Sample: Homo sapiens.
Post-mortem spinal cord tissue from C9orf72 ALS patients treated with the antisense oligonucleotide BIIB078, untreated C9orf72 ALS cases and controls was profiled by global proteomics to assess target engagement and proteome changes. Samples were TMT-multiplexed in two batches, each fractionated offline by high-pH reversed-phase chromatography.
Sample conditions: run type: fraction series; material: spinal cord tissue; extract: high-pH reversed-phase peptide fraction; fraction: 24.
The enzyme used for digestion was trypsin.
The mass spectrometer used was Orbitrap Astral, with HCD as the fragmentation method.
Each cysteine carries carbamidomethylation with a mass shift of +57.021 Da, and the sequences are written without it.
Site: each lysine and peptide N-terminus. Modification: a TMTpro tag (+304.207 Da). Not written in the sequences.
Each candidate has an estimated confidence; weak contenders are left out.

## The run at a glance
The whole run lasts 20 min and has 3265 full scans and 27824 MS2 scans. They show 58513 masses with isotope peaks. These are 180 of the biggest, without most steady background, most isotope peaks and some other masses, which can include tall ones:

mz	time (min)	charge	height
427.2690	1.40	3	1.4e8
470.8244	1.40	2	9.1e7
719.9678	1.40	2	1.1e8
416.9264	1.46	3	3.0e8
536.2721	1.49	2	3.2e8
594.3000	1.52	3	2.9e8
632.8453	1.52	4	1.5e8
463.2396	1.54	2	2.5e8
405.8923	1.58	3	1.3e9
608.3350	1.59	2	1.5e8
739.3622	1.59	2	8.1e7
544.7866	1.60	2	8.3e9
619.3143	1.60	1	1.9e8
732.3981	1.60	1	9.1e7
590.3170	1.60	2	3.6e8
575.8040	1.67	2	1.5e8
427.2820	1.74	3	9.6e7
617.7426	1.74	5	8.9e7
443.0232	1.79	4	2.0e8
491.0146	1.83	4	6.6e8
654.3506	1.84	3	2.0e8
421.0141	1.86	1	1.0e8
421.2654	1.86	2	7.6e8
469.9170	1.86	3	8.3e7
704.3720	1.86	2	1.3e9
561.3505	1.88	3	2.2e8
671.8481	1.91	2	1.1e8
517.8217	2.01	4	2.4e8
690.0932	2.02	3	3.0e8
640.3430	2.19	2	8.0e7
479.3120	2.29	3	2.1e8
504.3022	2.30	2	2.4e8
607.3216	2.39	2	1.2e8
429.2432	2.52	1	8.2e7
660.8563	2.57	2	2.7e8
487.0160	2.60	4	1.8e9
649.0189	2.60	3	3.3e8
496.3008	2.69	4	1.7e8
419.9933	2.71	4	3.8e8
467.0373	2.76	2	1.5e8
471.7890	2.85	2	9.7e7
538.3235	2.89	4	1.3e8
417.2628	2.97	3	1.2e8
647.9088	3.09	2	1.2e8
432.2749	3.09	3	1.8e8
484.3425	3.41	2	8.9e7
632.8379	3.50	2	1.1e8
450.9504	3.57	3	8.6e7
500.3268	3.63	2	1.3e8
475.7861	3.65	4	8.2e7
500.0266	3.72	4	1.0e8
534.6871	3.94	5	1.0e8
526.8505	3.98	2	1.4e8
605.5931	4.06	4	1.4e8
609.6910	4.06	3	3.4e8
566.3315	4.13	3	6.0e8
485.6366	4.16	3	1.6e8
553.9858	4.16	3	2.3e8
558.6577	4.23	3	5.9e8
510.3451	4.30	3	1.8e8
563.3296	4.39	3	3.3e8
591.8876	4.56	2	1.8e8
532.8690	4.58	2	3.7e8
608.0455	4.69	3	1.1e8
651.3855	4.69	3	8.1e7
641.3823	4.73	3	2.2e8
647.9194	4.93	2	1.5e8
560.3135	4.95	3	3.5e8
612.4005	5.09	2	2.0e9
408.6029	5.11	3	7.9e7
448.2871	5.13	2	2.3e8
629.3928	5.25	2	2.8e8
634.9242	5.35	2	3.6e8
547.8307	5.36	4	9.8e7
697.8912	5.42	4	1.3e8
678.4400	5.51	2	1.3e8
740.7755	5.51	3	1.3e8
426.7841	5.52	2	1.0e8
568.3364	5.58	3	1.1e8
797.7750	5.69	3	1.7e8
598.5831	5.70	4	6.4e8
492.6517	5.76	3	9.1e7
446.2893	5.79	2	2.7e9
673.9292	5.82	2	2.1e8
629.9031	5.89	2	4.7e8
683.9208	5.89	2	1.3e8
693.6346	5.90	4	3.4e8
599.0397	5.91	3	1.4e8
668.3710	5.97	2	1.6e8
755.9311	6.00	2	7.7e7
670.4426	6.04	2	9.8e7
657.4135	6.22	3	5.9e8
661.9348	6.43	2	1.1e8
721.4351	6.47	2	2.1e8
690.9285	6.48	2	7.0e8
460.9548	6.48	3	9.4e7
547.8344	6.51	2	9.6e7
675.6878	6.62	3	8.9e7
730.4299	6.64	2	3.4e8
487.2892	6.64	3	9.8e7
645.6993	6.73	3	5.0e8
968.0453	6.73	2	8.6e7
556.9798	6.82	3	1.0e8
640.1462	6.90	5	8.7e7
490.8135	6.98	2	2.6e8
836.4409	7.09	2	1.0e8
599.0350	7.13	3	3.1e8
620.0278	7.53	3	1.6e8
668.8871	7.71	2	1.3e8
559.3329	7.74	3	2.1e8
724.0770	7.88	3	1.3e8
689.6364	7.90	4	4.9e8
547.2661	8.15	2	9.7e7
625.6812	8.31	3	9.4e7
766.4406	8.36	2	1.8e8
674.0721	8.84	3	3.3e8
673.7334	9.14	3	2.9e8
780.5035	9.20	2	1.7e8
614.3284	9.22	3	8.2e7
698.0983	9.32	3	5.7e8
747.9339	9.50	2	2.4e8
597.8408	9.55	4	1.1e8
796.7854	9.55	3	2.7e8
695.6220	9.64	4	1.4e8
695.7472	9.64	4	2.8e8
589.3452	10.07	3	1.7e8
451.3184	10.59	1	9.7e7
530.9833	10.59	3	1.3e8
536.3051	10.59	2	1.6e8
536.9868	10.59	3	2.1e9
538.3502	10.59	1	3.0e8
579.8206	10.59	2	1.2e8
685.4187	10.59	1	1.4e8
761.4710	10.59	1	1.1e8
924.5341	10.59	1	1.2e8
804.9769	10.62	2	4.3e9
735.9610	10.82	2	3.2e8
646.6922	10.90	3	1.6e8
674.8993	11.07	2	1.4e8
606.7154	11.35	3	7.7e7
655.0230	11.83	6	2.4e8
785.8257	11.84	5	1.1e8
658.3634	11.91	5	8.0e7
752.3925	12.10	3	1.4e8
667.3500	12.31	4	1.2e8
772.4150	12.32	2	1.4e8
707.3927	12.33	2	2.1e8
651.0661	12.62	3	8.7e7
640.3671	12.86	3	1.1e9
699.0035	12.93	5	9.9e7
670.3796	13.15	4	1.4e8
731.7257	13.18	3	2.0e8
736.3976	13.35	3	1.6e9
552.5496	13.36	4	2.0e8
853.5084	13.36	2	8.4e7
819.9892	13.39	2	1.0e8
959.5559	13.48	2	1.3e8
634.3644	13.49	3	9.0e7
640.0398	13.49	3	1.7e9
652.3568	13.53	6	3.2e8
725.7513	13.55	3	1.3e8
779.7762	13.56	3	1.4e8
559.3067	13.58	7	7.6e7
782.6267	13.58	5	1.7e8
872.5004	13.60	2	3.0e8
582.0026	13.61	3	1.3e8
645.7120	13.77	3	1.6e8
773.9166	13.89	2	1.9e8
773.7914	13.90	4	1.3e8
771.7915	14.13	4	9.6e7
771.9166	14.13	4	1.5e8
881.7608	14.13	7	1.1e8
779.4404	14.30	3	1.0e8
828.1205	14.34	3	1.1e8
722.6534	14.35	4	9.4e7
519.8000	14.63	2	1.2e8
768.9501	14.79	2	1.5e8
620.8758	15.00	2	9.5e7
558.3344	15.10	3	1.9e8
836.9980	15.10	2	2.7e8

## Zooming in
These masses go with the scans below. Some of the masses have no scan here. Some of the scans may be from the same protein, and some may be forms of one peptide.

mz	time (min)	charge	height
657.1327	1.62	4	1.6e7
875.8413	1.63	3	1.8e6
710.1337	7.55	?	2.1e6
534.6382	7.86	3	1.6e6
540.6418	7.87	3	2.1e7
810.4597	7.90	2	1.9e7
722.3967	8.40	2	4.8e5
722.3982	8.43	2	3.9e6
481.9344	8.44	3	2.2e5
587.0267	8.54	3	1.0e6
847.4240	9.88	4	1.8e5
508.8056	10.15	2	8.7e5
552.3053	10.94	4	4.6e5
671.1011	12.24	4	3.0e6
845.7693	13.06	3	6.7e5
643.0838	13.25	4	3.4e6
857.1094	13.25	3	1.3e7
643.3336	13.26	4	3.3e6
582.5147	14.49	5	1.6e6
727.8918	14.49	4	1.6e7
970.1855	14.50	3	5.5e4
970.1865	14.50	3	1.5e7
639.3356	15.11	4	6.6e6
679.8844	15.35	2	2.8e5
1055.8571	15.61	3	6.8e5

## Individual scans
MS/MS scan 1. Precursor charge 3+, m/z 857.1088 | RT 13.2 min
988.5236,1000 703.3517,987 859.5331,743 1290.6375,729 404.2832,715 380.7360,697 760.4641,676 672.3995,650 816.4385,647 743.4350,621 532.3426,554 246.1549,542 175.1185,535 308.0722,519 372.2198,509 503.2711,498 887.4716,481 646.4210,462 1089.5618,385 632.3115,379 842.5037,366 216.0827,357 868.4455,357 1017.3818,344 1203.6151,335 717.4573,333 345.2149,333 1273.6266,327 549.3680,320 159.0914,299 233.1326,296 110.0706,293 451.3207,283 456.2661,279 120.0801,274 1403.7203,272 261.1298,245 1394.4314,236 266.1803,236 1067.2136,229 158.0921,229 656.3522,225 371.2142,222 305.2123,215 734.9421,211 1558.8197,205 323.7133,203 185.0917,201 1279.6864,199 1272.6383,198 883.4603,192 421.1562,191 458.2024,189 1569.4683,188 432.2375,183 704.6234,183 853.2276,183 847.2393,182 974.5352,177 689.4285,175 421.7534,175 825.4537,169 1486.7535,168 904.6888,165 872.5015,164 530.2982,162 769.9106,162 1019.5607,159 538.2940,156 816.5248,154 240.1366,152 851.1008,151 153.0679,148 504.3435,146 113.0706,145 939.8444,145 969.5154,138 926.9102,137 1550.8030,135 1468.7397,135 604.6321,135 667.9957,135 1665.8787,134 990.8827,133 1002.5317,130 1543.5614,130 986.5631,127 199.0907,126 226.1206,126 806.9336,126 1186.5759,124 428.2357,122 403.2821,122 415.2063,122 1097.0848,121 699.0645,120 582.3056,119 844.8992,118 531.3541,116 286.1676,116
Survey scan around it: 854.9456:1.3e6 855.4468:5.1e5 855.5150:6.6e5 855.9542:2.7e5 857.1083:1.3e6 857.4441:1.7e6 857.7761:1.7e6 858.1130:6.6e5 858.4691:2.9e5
Fragment ions:
m/z 175.1185: y1
m/z 246.1549: y2
m/z 432.2375: y3
m/z 503.2711: y4
m/z 632.3115: y5
m/z 703.3517: y6
m/z 816.4385: y7
m/z 887.4716: y8
m/z 988.5236: y9
m/z 1089.5618: y10
m/z 1203.6151: y11
m/z 1290.6375: y12
m/z 1403.7203: y13
m/z 404.2832: b1
m/z 532.3426: b2
m/z 689.4285: b3
m/z 345.2149: b3^2
m/z 760.4641: b4
m/z 380.7360: b4^2
m/z 859.5331: b5
m/z 1019.5607: b6
m/z 1279.6864: b8
m/z 969.5154: b15^2
m/z 158.0921: y1-17
m/z 415.2063: y3-17
m/z 1186.5759: y11-17
m/z 1272.6383: y12-18
m/z 1273.6266: y12-17
m/z 672.3995: b3-17
m/z 743.4350: b4-17
m/z 372.2198: b4-17^2
m/z 842.5037: b5-17
m/z 421.7534: b5-17^2
m/z 1002.5317: b6-17
m/z 868.4455: b13-18^2
m/z 504.3435: a2
m/z 851.1008: parent-18^3
m/z 308.0722: int CM[Oxidation]
m/z 421.1562: int CM[Oxidation]L
m/z 458.2024: int AEAW
m/z 159.0914: immonium W
m/z 305.2123: tag ion
Best hit: VQR[Deamidated]AVCM[Oxidation]LSNTTAIAEAWAR (high, 90%)
Protein: Tubulin alpha-1B chain (TUBA1B, P68363) (or a close relative)

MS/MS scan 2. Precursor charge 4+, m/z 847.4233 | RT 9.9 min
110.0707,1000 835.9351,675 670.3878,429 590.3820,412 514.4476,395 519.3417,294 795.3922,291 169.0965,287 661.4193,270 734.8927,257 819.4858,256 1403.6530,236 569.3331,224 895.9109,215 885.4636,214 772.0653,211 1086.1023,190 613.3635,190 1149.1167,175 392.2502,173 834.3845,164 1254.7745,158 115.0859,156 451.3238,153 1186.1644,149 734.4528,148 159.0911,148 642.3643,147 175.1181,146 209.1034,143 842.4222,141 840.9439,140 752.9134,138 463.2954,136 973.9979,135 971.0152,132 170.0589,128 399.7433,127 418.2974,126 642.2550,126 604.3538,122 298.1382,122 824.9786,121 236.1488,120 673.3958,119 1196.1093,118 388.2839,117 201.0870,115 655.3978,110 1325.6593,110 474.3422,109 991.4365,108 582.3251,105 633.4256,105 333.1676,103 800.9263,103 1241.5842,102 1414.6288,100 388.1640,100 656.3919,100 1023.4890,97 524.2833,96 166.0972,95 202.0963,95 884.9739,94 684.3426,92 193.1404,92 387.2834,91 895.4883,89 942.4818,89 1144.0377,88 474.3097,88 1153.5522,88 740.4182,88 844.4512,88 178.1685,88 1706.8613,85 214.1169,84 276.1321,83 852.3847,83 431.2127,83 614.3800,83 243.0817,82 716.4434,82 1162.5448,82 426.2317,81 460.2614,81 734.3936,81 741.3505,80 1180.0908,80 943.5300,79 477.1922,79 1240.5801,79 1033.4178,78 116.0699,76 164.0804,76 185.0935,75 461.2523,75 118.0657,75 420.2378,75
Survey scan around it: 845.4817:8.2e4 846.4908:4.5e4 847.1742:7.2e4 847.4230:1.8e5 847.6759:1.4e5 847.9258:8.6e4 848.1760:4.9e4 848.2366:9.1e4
Fragment ions:
m/z 175.1181: y1
m/z 852.3847: y7
m/z 1153.5522: y10
m/z 1240.5801: y11
m/z 1403.6530: y12
m/z 734.8927: b8^2
m/z 835.9351: b10^2
m/z 885.4636: b11^2
m/z 942.4818: b12^2
m/z 834.3845: y7-18
m/z 159.0911: immonium W
m/z 1241.5842: y11 iso1
Best hit: KPGCSSWGMAVNVYSTSITQETMSR picked at isotope +1 (high, 85%); another sequence or form (very low, 15%)
Protein: a variant or close relative of Microtubule-associated protein RP/EB family member 2 (MAPRE2, Q15555)

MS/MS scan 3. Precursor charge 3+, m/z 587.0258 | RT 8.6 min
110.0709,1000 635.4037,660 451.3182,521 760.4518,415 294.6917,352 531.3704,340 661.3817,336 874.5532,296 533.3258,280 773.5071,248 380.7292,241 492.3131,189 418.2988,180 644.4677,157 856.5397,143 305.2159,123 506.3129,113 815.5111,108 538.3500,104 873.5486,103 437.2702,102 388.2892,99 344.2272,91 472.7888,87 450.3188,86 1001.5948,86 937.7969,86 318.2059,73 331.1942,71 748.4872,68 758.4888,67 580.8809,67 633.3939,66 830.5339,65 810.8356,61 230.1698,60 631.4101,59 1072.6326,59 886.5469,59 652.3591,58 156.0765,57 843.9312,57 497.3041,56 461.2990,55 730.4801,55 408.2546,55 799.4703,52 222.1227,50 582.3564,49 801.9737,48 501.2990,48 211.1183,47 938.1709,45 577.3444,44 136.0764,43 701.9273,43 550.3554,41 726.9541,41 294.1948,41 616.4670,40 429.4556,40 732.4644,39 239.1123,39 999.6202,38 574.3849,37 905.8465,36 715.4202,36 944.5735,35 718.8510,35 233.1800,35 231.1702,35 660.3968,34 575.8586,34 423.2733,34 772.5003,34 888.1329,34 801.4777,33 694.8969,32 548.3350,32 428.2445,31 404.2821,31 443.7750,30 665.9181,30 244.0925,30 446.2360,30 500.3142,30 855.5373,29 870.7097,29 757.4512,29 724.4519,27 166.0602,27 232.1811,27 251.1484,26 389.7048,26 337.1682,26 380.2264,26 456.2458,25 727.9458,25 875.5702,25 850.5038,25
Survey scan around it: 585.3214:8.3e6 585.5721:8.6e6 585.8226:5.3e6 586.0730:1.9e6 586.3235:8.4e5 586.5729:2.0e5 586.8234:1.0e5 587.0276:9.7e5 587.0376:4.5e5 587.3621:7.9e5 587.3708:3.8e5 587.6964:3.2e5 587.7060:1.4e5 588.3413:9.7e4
Fragment ions:
m/z 451.3182: y1
m/z 294.6917: y2^2
m/z 344.2272: y3^2
m/z 758.4888: y4
m/z 815.5111: y5
m/z 408.2546: y5^2
m/z 886.5469: y6
m/z 443.7750: y6^2
m/z 999.6202: y7
m/z 500.3142: y7^2
m/z 418.2988: b1
m/z 533.3258: b2
m/z 661.3817: b3
m/z 760.4518: b4
m/z 873.5486: b5
m/z 944.5735: b6
m/z 1001.5948: b7
m/z 1072.6326: b8
m/z 855.5373: b5-18
m/z 633.3939: a3
m/z 244.0925: int DQ
m/z 456.2458: int DQVI
m/z 110.0709: immonium H
m/z 305.2159: tag ion
Best hit: LDQVIAGAVHK (very high, 99%)
Protein: Modulator of apoptosis 1 (MOAP1, Q96BY2)
Likely co-fragmented peptide: LLLETHLPSK (3+, m/z 587.04): y2 538.3500, y3 635.4037, b3 644.4677, y4 748.4872, b4 773.5071, b5 874.5532

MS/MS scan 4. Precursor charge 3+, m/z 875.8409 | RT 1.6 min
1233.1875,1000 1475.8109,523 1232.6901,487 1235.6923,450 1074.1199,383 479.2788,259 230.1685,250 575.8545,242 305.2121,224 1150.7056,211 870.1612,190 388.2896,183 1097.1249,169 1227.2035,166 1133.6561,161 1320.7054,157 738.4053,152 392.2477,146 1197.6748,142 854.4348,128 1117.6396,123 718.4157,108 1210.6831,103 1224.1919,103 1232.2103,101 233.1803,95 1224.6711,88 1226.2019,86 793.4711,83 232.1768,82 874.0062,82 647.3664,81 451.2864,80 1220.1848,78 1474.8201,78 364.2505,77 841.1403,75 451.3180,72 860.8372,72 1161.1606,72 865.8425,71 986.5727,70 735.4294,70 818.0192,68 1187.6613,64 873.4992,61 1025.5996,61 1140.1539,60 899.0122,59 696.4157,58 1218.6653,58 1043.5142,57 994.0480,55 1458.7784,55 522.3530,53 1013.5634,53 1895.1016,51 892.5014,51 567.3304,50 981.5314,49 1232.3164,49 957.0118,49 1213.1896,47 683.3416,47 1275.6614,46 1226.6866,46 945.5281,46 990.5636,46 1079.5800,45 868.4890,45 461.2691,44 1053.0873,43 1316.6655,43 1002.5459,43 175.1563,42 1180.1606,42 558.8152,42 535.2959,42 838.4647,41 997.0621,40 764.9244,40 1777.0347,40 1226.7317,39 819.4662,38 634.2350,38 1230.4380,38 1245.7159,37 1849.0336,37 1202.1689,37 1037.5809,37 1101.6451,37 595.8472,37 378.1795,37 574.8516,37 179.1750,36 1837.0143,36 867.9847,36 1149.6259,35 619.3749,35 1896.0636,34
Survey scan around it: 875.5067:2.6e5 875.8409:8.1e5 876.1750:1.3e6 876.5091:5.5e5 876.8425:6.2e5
Fragment ions:
m/z 451.3180: y1
m/z 522.3530: y2
m/z 696.4157: y4
m/z 793.4711: y5
m/z 1133.6561: y8
m/z 567.3304: y8^2
m/z 1475.8109: y12
m/z 738.4053: y12^2
m/z 1025.5996: y15^2
m/z 1074.1199: y16^2
m/z 1117.6396: y17^2
m/z 392.2477: b1
m/z 479.2788: b2
m/z 647.3664: b4
m/z 1150.7056: b6
m/z 575.8545: b6^2
m/z 558.8152: y8-17^2
m/z 1458.7784: y12-17
m/z 461.2691: b2-18
m/z 1079.5800: b17-17^2
m/z 364.2505: a1
m/z 451.2864: a2
m/z 619.3749: a4
m/z 870.1612: parent-17^3
m/z 305.2121: tag ion
Best hit: SSPAAKPGSTPSRPSSAK (very high, 99%)
Protein: Microtubule-associated protein RP/EB family member 2 (MAPRE2, Q15555)

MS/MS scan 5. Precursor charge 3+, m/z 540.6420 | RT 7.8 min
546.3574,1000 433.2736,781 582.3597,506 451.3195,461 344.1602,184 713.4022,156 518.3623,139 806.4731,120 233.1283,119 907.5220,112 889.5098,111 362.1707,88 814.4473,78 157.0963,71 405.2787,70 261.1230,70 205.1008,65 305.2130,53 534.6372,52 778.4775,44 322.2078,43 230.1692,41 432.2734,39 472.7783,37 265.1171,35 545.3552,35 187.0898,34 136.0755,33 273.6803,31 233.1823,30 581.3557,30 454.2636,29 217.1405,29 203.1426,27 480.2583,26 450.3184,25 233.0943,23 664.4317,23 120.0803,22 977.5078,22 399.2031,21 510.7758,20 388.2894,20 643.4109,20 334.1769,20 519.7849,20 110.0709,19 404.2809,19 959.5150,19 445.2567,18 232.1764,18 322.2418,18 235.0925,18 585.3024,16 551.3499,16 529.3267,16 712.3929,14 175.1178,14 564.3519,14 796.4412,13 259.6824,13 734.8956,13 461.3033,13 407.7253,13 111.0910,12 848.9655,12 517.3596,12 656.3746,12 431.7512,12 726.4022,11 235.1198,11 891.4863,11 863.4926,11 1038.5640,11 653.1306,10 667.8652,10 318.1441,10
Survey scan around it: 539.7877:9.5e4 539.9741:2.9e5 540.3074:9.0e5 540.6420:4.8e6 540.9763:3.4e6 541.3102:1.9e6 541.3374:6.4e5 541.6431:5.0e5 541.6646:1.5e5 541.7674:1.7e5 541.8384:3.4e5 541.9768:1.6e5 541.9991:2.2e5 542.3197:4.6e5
Fragment ions:
m/z 451.3195: y1
m/z 582.3597: y2
m/z 713.4022: y3
m/z 814.4473: y4
m/z 407.7253: y4^2
m/z 977.5078: y5
m/z 433.2736: b1
m/z 546.3574: b2
m/z 643.4109: b3
m/z 806.4731: b4
m/z 907.5220: b5
m/z 1038.5640: b6
m/z 564.3519: y2-18
m/z 796.4412: y4-18
m/z 480.2583: y5-18^2
m/z 529.3267: b2-17
m/z 889.5098: b5-18
m/z 405.2787: a1
m/z 518.3623: a2
m/z 778.4775: a4
m/z 534.6372: parent-18^3
m/z 205.1008: int TM-28
m/z 233.0943: int TM
m/z 233.1283: int PY-28
m/z 261.1230: int PY
m/z 265.1171: int YT
m/z 344.1602: int PYT-18
m/z 362.1707: int PYT
m/z 136.0755: immonium Y
m/z 305.2130: tag ion
Best hit: QIPYTMMK (very high, 99%)
Protein: Solute carrier family 25 member 3 (SLC25A3, Q00325)

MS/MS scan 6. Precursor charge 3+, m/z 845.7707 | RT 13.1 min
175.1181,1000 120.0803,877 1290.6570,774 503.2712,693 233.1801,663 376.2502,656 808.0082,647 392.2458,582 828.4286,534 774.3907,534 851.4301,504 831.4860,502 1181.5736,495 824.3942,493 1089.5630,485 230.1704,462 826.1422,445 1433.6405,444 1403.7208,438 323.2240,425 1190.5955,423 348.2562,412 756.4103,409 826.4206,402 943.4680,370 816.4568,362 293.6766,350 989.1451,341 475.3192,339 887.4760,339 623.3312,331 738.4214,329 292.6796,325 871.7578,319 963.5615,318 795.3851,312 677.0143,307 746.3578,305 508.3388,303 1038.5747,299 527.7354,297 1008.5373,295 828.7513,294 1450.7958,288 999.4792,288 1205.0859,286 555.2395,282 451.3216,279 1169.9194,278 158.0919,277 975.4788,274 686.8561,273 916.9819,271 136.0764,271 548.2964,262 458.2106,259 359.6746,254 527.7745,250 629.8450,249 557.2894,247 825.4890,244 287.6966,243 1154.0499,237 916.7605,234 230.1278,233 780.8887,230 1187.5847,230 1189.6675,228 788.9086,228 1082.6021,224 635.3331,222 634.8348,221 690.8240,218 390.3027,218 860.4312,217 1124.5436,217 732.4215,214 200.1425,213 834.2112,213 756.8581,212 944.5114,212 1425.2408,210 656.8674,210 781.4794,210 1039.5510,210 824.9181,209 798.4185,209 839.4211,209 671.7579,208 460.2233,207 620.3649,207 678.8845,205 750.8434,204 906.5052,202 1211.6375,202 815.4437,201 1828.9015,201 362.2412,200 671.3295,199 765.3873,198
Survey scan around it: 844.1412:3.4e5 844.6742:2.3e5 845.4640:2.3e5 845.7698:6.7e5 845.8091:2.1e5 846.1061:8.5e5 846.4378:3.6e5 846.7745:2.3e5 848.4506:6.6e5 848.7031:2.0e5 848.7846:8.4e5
Fragment ions:
m/z 175.1181: y1
m/z 503.2712: y4
m/z 887.4760: y8
m/z 1089.5630: y10
m/z 1290.6570: y12
m/z 1403.7208: y13
m/z 623.3312: b8^2
m/z 774.3907: b11^2
m/z 824.9181: b12^2
m/z 860.4312: b13^2
m/z 916.9819: b14^2
m/z 158.0919: y1-17
m/z 798.4185: y7-18
m/z 765.3873: b11-18^2
m/z 851.4301: b13-18^2
Best hit: VQ[Ammonia-loss]RAVCMLSNTTAIAEAWAR (very low, 35%); another sequence or form (moderate, 65%)
Protein: Tubulin alpha-1B chain (TUBA1B, P68363) (or a close relative), if the peptide is right

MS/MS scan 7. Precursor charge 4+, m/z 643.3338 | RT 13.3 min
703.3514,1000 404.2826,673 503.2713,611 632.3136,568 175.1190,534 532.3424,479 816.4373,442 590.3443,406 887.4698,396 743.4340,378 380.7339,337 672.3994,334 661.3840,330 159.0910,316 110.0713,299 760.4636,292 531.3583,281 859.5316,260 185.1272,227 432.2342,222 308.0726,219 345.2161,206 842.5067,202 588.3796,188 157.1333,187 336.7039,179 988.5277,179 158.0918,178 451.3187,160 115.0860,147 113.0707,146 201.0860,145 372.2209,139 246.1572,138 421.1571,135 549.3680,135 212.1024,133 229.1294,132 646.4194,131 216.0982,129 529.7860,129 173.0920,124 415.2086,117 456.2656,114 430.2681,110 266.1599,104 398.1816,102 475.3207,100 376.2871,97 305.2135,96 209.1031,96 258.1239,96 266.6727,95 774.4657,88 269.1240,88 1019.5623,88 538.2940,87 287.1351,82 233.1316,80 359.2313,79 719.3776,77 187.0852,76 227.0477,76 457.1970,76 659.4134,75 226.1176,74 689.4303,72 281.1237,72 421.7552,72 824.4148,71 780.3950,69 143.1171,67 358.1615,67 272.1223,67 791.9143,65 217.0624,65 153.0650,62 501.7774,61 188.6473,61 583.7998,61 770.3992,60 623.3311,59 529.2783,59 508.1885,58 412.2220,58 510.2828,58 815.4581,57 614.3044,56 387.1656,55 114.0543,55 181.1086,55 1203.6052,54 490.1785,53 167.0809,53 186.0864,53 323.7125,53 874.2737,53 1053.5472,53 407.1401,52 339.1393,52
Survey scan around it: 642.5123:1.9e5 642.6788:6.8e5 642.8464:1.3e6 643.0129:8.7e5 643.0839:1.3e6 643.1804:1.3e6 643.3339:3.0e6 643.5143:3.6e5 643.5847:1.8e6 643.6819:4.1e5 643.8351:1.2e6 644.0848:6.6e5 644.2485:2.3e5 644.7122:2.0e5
Fragment ions:
m/z 175.1190: y1
m/z 246.1572: y2
m/z 432.2342: y3
m/z 503.2713: y4
m/z 632.3136: y5
m/z 703.3514: y6
m/z 816.4373: y7
m/z 887.4698: y8
m/z 988.5277: y9
m/z 1203.6052: y11
m/z 404.2826: b1
m/z 689.4303: b3
m/z 345.2161: b3^2
m/z 760.4636: b4
m/z 380.7339: b4^2
m/z 859.5316: b5
m/z 430.2681: b5^2
m/z 1019.5623: b6
m/z 510.2828: b6^2
m/z 583.7998: b7^2
m/z 158.0918: y1-17
m/z 229.1294: y2-17
m/z 415.2086: y3-17
m/z 614.3044: y5-18
m/z 672.3994: b3-17
m/z 336.7039: b3-17^2
m/z 743.4340: b4-17
m/z 372.2209: b4-17^2
m/z 842.5067: b5-17
m/z 421.7552: b5-17^2
m/z 501.7774: b6-17^2
m/z 376.2871: a1
m/z 157.1333: int AI-28
m/z 173.0920: int TA
m/z 185.1272: int AI
m/z 201.0860: int AE
m/z 216.0982: int NT
m/z 258.1239: int AW
m/z 272.1223: int AEA
m/z 308.0726: int CM[Oxidation]
m/z 387.1656: int EAW
m/z 407.1401: int VCM[Oxidation]
m/z 421.1571: int CM[Oxidation]L
m/z 508.1885: int CM[Oxidation]LS
m/z 159.0910: immonium W
m/z 305.2135: tag ion
Best hit: VQ[Deamidated]RAVCM[Oxidation]LSNTTAIAEAWAR picked at isotope +1 (high, 90%)
Protein: Tubulin alpha-1B chain (TUBA1B, P68363) (or a close relative)

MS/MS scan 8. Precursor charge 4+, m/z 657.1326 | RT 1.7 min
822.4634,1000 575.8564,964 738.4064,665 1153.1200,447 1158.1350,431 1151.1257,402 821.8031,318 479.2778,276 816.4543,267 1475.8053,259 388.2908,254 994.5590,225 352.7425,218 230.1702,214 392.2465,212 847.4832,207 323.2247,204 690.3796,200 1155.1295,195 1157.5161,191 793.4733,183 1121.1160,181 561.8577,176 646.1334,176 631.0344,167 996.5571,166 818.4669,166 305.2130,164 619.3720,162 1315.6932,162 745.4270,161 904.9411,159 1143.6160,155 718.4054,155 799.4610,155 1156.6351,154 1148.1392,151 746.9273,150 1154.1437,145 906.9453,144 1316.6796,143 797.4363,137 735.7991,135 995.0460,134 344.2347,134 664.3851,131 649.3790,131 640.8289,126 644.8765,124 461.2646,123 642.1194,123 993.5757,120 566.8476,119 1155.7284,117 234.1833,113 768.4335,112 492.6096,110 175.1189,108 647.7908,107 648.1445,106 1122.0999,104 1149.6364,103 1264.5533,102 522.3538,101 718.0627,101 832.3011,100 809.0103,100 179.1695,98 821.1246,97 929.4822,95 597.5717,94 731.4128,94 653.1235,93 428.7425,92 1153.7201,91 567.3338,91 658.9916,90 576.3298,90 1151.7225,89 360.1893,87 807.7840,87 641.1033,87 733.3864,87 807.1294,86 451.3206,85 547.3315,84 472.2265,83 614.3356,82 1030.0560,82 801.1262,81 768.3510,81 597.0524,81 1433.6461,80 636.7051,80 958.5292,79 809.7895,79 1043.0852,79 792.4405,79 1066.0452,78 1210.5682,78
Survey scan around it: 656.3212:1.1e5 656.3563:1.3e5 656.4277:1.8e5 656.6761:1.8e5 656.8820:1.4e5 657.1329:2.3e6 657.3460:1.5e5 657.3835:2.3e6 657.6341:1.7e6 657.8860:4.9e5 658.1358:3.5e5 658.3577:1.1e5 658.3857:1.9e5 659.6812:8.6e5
The same neutral mass as scan 4, at another charge and at about the same time. The peaks in common include that scan's b2, b6^2, y1, y2, y5, y8^2, y12 and y12^2.
Fragment ions:
m/z 451.3206: y1
m/z 522.3538: y2
m/z 793.4733: y5
m/z 567.3338: y8^2
m/z 1475.8053: y12
m/z 738.4064: y12^2
m/z 492.6096: y12^3
m/z 636.7051: y13^3
m/z 745.4270: y17^3
m/z 392.2465: b1
m/z 479.2778: b2
m/z 576.3298: b3
m/z 718.4054: b5
m/z 575.8564: b6^2
m/z 746.9273: b10^2
m/z 461.2646: b2-18
m/z 566.8476: b6-18^2
m/z 305.2130: tag ion
Best hit: SSPAAKPGSTPSRPSSAK (very high, 99%)
Protein: Microtubule-associated protein RP/EB family member 2 (MAPRE2, Q15555)

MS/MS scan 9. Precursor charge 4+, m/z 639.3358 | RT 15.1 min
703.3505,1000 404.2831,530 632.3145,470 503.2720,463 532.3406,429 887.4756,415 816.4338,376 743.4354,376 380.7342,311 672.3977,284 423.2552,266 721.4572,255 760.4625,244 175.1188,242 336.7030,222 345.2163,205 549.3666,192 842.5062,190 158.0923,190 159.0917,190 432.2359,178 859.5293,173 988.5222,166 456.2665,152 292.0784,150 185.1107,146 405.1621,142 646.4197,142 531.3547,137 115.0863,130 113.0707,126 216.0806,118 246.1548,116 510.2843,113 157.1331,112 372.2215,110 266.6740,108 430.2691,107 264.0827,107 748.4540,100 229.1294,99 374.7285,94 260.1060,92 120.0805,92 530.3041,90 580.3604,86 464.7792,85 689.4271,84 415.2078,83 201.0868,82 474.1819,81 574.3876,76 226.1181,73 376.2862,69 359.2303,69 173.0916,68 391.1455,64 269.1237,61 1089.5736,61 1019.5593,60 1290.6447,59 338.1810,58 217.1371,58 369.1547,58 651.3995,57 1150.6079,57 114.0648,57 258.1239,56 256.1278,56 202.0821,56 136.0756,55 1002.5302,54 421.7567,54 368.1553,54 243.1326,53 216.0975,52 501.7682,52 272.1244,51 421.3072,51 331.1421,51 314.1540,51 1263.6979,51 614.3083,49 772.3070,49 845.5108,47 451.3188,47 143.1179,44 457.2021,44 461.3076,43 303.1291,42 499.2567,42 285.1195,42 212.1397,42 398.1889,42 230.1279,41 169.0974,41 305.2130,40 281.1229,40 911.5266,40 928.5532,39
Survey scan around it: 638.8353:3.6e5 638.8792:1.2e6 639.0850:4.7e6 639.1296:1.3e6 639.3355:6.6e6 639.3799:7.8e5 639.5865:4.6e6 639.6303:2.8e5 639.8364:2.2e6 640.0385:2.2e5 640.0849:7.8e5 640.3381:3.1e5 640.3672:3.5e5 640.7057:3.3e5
Fragment ions:
m/z 175.1188: y1
m/z 246.1548: y2
m/z 432.2359: y3
m/z 503.2720: y4
m/z 632.3145: y5
m/z 703.3505: y6
m/z 816.4338: y7
m/z 887.4756: y8
m/z 988.5222: y9
m/z 1089.5736: y10
m/z 1290.6447: y12
m/z 404.2831: b1
m/z 689.4271: b3
m/z 345.2163: b3^2
m/z 760.4625: b4
m/z 380.7342: b4^2
m/z 859.5293: b5
m/z 430.2691: b5^2
m/z 1019.5593: b6
m/z 510.2843: b6^2
m/z 1150.6079: b7
m/z 1263.6979: b8
m/z 158.0923: y1-17
m/z 229.1294: y2-17
m/z 415.2078: y3-17
m/z 614.3083: y5-18
m/z 672.3977: b3-17
m/z 336.7030: b3-17^2
m/z 743.4354: b4-17
m/z 372.2215: b4-17^2
m/z 842.5062: b5-17
m/z 421.7567: b5-17^2
m/z 1002.5302: b6-17
m/z 501.7682: b6-17^2
m/z 376.2862: a1
m/z 173.0916: int TA
m/z 201.0868: int AE
m/z 202.0821: int SN
m/z 216.0975: int NT
m/z 230.1279: int AW-28
m/z 258.1239: int AW
m/z 260.1060: int VC
m/z 264.0827: int CM-28
m/z 272.1244: int AEA
m/z 285.1195: int SNT-18
m/z 292.0784: int CM
m/z 303.1291: int SNT
m/z 331.1421: int AVC
m/z 391.1455: int VCM
m/z 405.1621: int CML
m/z 159.0917: immonium W
m/z 305.2130: tag ion
Best hit: VQ[Deamidated]RAVCMLSNTTAIAEAWAR picked at isotope +1 (high, 90%)
Protein: Tubulin alpha-1B chain (TUBA1B, P68363) (or a close relative)

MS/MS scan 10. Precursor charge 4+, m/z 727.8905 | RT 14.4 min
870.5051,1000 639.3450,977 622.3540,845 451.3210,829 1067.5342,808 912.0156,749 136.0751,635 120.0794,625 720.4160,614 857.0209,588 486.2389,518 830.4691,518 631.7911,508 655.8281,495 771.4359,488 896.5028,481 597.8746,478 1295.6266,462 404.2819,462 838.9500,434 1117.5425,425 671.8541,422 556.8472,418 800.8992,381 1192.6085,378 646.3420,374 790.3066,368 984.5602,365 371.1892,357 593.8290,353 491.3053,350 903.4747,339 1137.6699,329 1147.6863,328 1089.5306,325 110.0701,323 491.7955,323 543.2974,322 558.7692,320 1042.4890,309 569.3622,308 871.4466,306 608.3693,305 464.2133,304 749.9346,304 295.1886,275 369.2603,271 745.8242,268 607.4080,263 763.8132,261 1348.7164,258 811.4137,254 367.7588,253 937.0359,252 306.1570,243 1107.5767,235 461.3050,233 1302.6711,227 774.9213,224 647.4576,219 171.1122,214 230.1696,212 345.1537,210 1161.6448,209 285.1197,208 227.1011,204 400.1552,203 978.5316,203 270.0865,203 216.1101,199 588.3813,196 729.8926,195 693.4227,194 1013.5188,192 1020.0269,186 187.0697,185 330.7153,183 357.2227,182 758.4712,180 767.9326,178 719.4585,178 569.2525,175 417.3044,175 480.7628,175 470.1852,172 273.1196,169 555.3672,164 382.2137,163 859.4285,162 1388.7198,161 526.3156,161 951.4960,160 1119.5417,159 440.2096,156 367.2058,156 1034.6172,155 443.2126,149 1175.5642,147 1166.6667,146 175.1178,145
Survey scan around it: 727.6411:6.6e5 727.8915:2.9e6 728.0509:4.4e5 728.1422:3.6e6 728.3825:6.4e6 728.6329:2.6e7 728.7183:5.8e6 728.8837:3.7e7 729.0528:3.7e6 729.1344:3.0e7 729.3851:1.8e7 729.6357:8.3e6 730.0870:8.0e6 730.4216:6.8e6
Fragment ions:
m/z 451.3210: y1
m/z 588.3813: y2
m/z 978.5316: y5
m/z 1107.5767: y6
m/z 639.3450: y8^2
m/z 1348.7164: y9
m/z 774.9213: y11^2
m/z 838.9500: y12^2
m/z 1020.0269: y15^2
m/z 404.2819: b1
m/z 461.3050: b2
m/z 608.3693: b3
m/z 771.4359: b4
m/z 870.5051: b5
m/z 480.7628: y5-18^2
m/z 903.4747: y13-18^2
m/z 464.2133: int TFQS
m/z 110.0701: immonium H
m/z 120.0794: immonium F
m/z 136.0751: immonium Y
Best hit: VGFYVNTFQSIAGLEENFHK (very high, 99%)
Protein: Myc box-dependent-interacting protein 1 (BIN1, O00499)

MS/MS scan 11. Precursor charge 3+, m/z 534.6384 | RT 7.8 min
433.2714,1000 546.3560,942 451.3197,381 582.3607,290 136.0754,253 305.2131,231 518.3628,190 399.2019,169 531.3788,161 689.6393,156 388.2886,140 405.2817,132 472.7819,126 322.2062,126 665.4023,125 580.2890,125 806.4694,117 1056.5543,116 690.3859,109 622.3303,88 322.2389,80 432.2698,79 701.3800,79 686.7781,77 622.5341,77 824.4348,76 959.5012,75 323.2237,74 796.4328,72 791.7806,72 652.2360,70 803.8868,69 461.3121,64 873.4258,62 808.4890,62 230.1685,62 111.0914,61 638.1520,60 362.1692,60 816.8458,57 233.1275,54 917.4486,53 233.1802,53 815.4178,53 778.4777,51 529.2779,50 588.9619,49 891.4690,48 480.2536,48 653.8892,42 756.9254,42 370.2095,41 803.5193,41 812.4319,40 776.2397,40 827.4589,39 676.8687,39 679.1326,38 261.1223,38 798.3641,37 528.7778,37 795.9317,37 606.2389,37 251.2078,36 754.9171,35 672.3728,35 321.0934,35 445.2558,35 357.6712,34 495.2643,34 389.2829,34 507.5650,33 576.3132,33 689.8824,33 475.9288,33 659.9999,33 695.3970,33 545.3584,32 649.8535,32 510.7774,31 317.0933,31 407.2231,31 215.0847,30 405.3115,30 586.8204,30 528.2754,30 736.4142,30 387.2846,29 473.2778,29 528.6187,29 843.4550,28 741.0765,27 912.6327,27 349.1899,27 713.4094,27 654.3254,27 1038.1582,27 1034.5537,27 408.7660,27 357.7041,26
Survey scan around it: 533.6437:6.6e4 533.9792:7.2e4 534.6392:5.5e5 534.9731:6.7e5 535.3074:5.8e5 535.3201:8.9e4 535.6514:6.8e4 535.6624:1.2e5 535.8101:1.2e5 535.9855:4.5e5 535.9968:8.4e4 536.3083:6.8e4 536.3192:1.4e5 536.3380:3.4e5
Relative to scan 5, the neutral mass is about 18.01 Da lighter. Shared peaks include that scan's b1, b2, b4, y1, y2 and y3. Moved by the same mass: that scan's y4 to 796.4328, y5 to 959.5012.
Fragment ions:
m/z 451.3197: y1
m/z 582.3607: y2
m/z 713.4094: y3
m/z 796.4328: y4
m/z 959.5012: y5
m/z 480.2536: y5^2
m/z 1056.5543: y6
m/z 528.7778: y6^2
m/z 433.2714: b1
m/z 546.3560: b2
m/z 806.4694: b4
m/z 576.3132: y7-18^2
m/z 405.2817: a1
m/z 518.3628: a2
m/z 778.4777: a4
m/z 215.0847: int T[Dehydrated]M
m/z 233.1275: int PY-28
m/z 261.1223: int PY
m/z 606.2389: int PYT[Dehydrated]MM
m/z 136.0754: immonium Y
m/z 305.2131: tag ion
Best hit: QIPYT[Dehydrated]MMK (high, 90%)
Protein: Solute carrier family 25 member 3 (SLC25A3, Q00325)

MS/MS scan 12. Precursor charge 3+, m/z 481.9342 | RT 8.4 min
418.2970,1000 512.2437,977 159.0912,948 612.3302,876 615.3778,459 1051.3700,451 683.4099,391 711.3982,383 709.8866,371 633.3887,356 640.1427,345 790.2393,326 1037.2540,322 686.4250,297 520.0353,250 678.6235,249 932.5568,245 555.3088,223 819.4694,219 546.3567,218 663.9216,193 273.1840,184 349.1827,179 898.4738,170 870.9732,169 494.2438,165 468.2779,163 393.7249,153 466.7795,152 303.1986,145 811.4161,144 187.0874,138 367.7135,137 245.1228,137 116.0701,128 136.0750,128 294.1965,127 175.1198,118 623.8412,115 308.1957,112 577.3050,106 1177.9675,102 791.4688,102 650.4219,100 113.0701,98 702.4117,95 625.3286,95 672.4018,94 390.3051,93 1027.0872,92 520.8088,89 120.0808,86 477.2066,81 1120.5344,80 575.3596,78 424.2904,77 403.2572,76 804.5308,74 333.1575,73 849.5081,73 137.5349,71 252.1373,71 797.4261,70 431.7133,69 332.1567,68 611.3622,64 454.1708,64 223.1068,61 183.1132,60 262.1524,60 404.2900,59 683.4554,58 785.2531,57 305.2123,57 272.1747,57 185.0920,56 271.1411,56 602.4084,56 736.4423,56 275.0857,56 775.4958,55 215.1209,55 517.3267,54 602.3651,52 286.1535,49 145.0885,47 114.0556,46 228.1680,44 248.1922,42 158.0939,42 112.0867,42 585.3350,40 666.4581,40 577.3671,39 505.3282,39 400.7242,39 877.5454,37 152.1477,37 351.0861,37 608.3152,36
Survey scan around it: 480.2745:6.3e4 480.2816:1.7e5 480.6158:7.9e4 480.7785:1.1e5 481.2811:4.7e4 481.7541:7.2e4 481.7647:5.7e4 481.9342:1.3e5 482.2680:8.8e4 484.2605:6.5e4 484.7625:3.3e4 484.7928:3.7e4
Fragment ions:
m/z 175.1198: y1
m/z 262.1524: y2
m/z 349.1827: y3
m/z 512.2437: y4
m/z 625.3286: y5
m/z 811.4161: y6
m/z 271.1411: y6^3
m/z 418.2970: b1
m/z 546.3567: b2
m/z 633.3887: b3
m/z 819.4694: b4
m/z 932.5568: b5
m/z 158.0939: y1-17
m/z 245.1228: y2-17
m/z 332.1567: y3-17
m/z 494.2438: y4-18
m/z 608.3152: y5-17
m/z 615.3778: b3-18
m/z 390.3051: a1
m/z 791.4688: a4
m/z 112.0867: immonium R-17
m/z 136.0750: immonium Y
m/z 159.0912: immonium W
m/z 305.2123: tag ion
Best hit: LQSWLYSSR (very high, 99%)
Protein: NADH dehydrogenase [ubiquinone] 1 alpha subcomplex subunit 10, mitochondrial (NDUFA10, O95299)

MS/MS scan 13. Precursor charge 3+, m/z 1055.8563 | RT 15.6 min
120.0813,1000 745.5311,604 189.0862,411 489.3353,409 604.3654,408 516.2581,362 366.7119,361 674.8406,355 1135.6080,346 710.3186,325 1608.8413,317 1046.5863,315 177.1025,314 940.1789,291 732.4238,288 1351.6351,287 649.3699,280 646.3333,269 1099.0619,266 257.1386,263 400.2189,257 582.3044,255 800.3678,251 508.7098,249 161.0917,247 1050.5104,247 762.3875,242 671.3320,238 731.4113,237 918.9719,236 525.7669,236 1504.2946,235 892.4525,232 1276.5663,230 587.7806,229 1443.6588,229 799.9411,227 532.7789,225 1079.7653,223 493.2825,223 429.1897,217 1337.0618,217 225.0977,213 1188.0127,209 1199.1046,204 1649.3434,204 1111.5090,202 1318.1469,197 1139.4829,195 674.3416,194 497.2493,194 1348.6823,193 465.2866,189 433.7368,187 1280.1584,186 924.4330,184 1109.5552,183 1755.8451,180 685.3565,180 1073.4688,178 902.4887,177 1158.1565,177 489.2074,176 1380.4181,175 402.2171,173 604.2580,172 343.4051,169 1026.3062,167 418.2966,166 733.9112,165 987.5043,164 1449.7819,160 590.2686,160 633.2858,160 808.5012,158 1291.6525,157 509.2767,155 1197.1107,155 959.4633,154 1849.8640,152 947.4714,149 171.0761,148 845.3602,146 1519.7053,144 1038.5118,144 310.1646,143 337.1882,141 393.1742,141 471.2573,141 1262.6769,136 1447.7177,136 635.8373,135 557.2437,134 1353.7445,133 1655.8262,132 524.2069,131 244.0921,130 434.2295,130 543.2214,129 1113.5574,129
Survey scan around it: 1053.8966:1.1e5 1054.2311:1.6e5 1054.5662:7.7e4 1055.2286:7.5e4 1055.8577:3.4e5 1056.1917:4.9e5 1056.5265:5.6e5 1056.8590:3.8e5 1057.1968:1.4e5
Fragment ions:
m/z 418.2966: b1
m/z 489.3353: b2
m/z 604.3654: b3
m/z 732.4238: b4
m/z 892.4525: b5
m/z 1050.5104: b7
m/z 1291.6525: b9
m/z 1348.6823: b10
m/z 1608.8413: b12
m/z 1113.5574: b17^2
m/z 1199.1046: b20^2
m/z 987.5043: b15-18^2
m/z 120.0813: immonium F
Best hit: LADQCTGLQGFLVFHSFGGGTGSGFTSL (high, 90%)
Protein: Tubulin alpha-1B chain (TUBA1B, P68363) (or a close relative)

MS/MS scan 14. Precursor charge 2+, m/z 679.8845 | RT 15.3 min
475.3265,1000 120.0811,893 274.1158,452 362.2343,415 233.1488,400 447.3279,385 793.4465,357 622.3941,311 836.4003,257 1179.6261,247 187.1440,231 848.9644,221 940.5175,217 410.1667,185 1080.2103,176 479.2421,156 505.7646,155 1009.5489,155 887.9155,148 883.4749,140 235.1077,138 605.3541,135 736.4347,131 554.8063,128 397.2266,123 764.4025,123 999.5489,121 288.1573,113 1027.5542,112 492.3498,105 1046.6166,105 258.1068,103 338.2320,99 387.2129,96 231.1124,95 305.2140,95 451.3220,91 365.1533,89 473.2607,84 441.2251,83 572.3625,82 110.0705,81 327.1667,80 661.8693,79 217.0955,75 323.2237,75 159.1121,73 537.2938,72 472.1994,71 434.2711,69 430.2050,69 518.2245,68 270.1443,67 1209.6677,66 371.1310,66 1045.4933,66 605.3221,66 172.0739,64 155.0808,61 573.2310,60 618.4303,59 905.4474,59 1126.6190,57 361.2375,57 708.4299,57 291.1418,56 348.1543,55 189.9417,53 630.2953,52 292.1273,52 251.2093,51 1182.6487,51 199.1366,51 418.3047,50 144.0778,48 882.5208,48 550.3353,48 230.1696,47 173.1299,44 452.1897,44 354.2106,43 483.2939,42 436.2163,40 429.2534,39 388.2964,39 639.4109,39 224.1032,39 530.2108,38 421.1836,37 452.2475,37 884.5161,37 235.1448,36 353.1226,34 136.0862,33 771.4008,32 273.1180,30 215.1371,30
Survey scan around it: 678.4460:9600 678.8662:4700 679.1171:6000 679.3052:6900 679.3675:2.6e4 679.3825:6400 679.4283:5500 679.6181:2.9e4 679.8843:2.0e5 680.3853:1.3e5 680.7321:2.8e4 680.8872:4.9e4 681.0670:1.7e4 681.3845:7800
Fragment ions:
m/z 233.1488: y2
m/z 362.2343: b1
m/z 475.3265: b2
m/z 622.3941: b3
m/z 736.4347: b4
m/z 793.4465: b5
m/z 940.5175: b6
m/z 1027.5542: b7
m/z 1126.6190: b8
m/z 215.1371: y2-18
m/z 605.3221: y6-18
m/z 1009.5489: b7-18
m/z 1209.6677: b9-18
m/z 447.3279: a2
m/z 708.4299: a4
m/z 270.1443: int SVT-18
m/z 274.1158: int GFS-18
m/z 288.1573: int SVT
m/z 292.1273: int GFS
m/z 120.0811: immonium F
m/z 305.2140: tag ion
Best hit: GIFNGFSVTL (very high, 99%)
Protein: Solute carrier family 25 member 3 (SLC25A3, Q00325)

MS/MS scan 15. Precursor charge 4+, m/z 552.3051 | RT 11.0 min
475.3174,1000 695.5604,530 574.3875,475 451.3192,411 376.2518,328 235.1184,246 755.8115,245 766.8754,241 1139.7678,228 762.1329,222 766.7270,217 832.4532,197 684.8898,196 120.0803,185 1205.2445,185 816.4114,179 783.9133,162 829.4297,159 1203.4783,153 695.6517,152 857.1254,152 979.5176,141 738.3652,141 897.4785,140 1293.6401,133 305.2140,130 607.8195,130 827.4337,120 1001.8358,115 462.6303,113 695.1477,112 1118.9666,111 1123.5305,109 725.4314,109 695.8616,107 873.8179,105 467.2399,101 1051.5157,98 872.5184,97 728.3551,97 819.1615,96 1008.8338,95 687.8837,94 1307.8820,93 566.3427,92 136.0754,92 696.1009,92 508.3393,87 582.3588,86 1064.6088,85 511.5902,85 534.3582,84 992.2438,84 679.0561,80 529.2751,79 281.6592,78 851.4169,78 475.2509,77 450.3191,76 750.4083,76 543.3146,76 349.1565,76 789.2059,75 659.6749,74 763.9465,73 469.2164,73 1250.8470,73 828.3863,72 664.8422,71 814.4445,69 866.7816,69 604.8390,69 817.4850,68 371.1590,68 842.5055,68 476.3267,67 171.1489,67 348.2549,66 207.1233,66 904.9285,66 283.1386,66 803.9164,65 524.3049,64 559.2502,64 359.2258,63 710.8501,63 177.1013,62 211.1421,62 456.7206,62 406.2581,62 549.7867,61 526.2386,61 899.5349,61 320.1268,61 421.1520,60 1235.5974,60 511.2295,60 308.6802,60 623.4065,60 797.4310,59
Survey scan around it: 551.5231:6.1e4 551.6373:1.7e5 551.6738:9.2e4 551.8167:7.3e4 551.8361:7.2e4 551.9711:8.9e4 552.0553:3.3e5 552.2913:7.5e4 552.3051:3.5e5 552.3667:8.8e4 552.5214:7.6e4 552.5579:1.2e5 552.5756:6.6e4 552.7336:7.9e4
Fragment ions:
m/z 451.3192: y1
m/z 582.3588: y2
m/z 832.4532: y4
m/z 979.5176: y5
m/z 664.8422: y8^2
m/z 738.3652: y9^2
m/z 766.8754: y10^2
m/z 511.5902: y10^3
m/z 816.4114: y11^2
m/z 376.2518: b1
m/z 475.3174: b2
m/z 574.3875: b3
m/z 814.4445: y4-18
m/z 549.7867: y6-18^2
m/z 604.8390: b9-18^2
m/z 348.2549: a1
m/z 469.2164: int PHFS
m/z 120.0803: immonium F
m/z 136.0754: immonium Y
m/z 305.2140: tag ion
Best hit: AVVVGFDPHFSYMK picked at isotope +1 (very high, 99%)
Protein: Glycerol-3-phosphate phosphatase (PGP, A6NDG6)

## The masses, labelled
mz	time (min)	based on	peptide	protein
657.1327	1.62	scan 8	SSPAAKPGSTPSRPSSAK	MAPRE2
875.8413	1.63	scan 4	SSPAAKPGSTPSRPSSAK	MAPRE2
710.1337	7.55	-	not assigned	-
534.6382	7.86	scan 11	QIPYT[Dehydrated]MMK	SLC25A3
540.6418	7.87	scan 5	QIPYTMMK	SLC25A3
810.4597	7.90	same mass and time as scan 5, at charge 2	QIPYTMMK	SLC25A3
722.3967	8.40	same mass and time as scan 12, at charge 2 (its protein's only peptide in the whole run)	LQSWLYSSR	NDUFA10 (rests on one peptide)
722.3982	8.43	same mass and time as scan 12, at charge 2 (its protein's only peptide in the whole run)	LQSWLYSSR	NDUFA10 (rests on one peptide)
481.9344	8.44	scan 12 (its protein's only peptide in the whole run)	LQSWLYSSR	NDUFA10 (rests on one peptide)
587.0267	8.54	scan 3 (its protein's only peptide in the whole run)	LDQVIAGAVHK	MOAP1 (rests on one peptide)
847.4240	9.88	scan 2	KPGCSSWGMAVNVYSTSITQETMSR picked at isotope +1	a variant or close relative of MAPRE2
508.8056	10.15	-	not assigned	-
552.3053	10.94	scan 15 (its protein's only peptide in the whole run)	AVVVGFDPHFSYMK picked at isotope +1	PGP (rests on one peptide)
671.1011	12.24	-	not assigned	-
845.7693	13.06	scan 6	VQ[Ammonia-loss]RAVCMLSNTTAIAEAWAR (only a guess)	TUBA1B (or a close relative), if the peptide is right
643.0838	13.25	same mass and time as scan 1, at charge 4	VQR[Deamidated]AVCM[Oxidation]LSNTTAIAEAWAR	TUBA1B (or a close relative)
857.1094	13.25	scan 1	VQR[Deamidated]AVCM[Oxidation]LSNTTAIAEAWAR	TUBA1B (or a close relative)
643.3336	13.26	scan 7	VQ[Deamidated]RAVCM[Oxidation]LSNTTAIAEAWAR picked at isotope +1	TUBA1B (or a close relative)
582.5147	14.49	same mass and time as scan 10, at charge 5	VGFYVNTFQSIAGLEENFHK	BIN1
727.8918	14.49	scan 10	VGFYVNTFQSIAGLEENFHK	BIN1
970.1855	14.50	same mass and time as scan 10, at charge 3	VGFYVNTFQSIAGLEENFHK	BIN1
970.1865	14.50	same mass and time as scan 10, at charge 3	VGFYVNTFQSIAGLEENFHK	BIN1
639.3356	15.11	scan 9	VQ[Deamidated]RAVCMLSNTTAIAEAWAR picked at isotope +1	TUBA1B (or a close relative)
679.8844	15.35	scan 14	GIFNGFSVTL	SLC25A3
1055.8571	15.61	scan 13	LADQCTGLQGFLVFHSFGGGTGSGFTSL	TUBA1B (or a close relative)

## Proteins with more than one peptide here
- Scans 1, 7, 9 and 13: 2 peptides of Tubulin alpha-1B chain (TUBA1B, P68363). These scans cover residues 125-152 and 371-390 of its 451 residues. Each could also come from a close relative. Scan 6 may belong here too.
- Scans 2, 4 and 8: 2 peptides of Microtubule-associated protein RP/EB family member 2 (MAPRE2, Q15555) or of its close relatives.
- Scans 5, 11 and 14: 2 peptides of Solute carrier family 25 member 3 (SLC25A3, Q00325). These scans cover residues 102-111 and 227-234 of its 362 residues.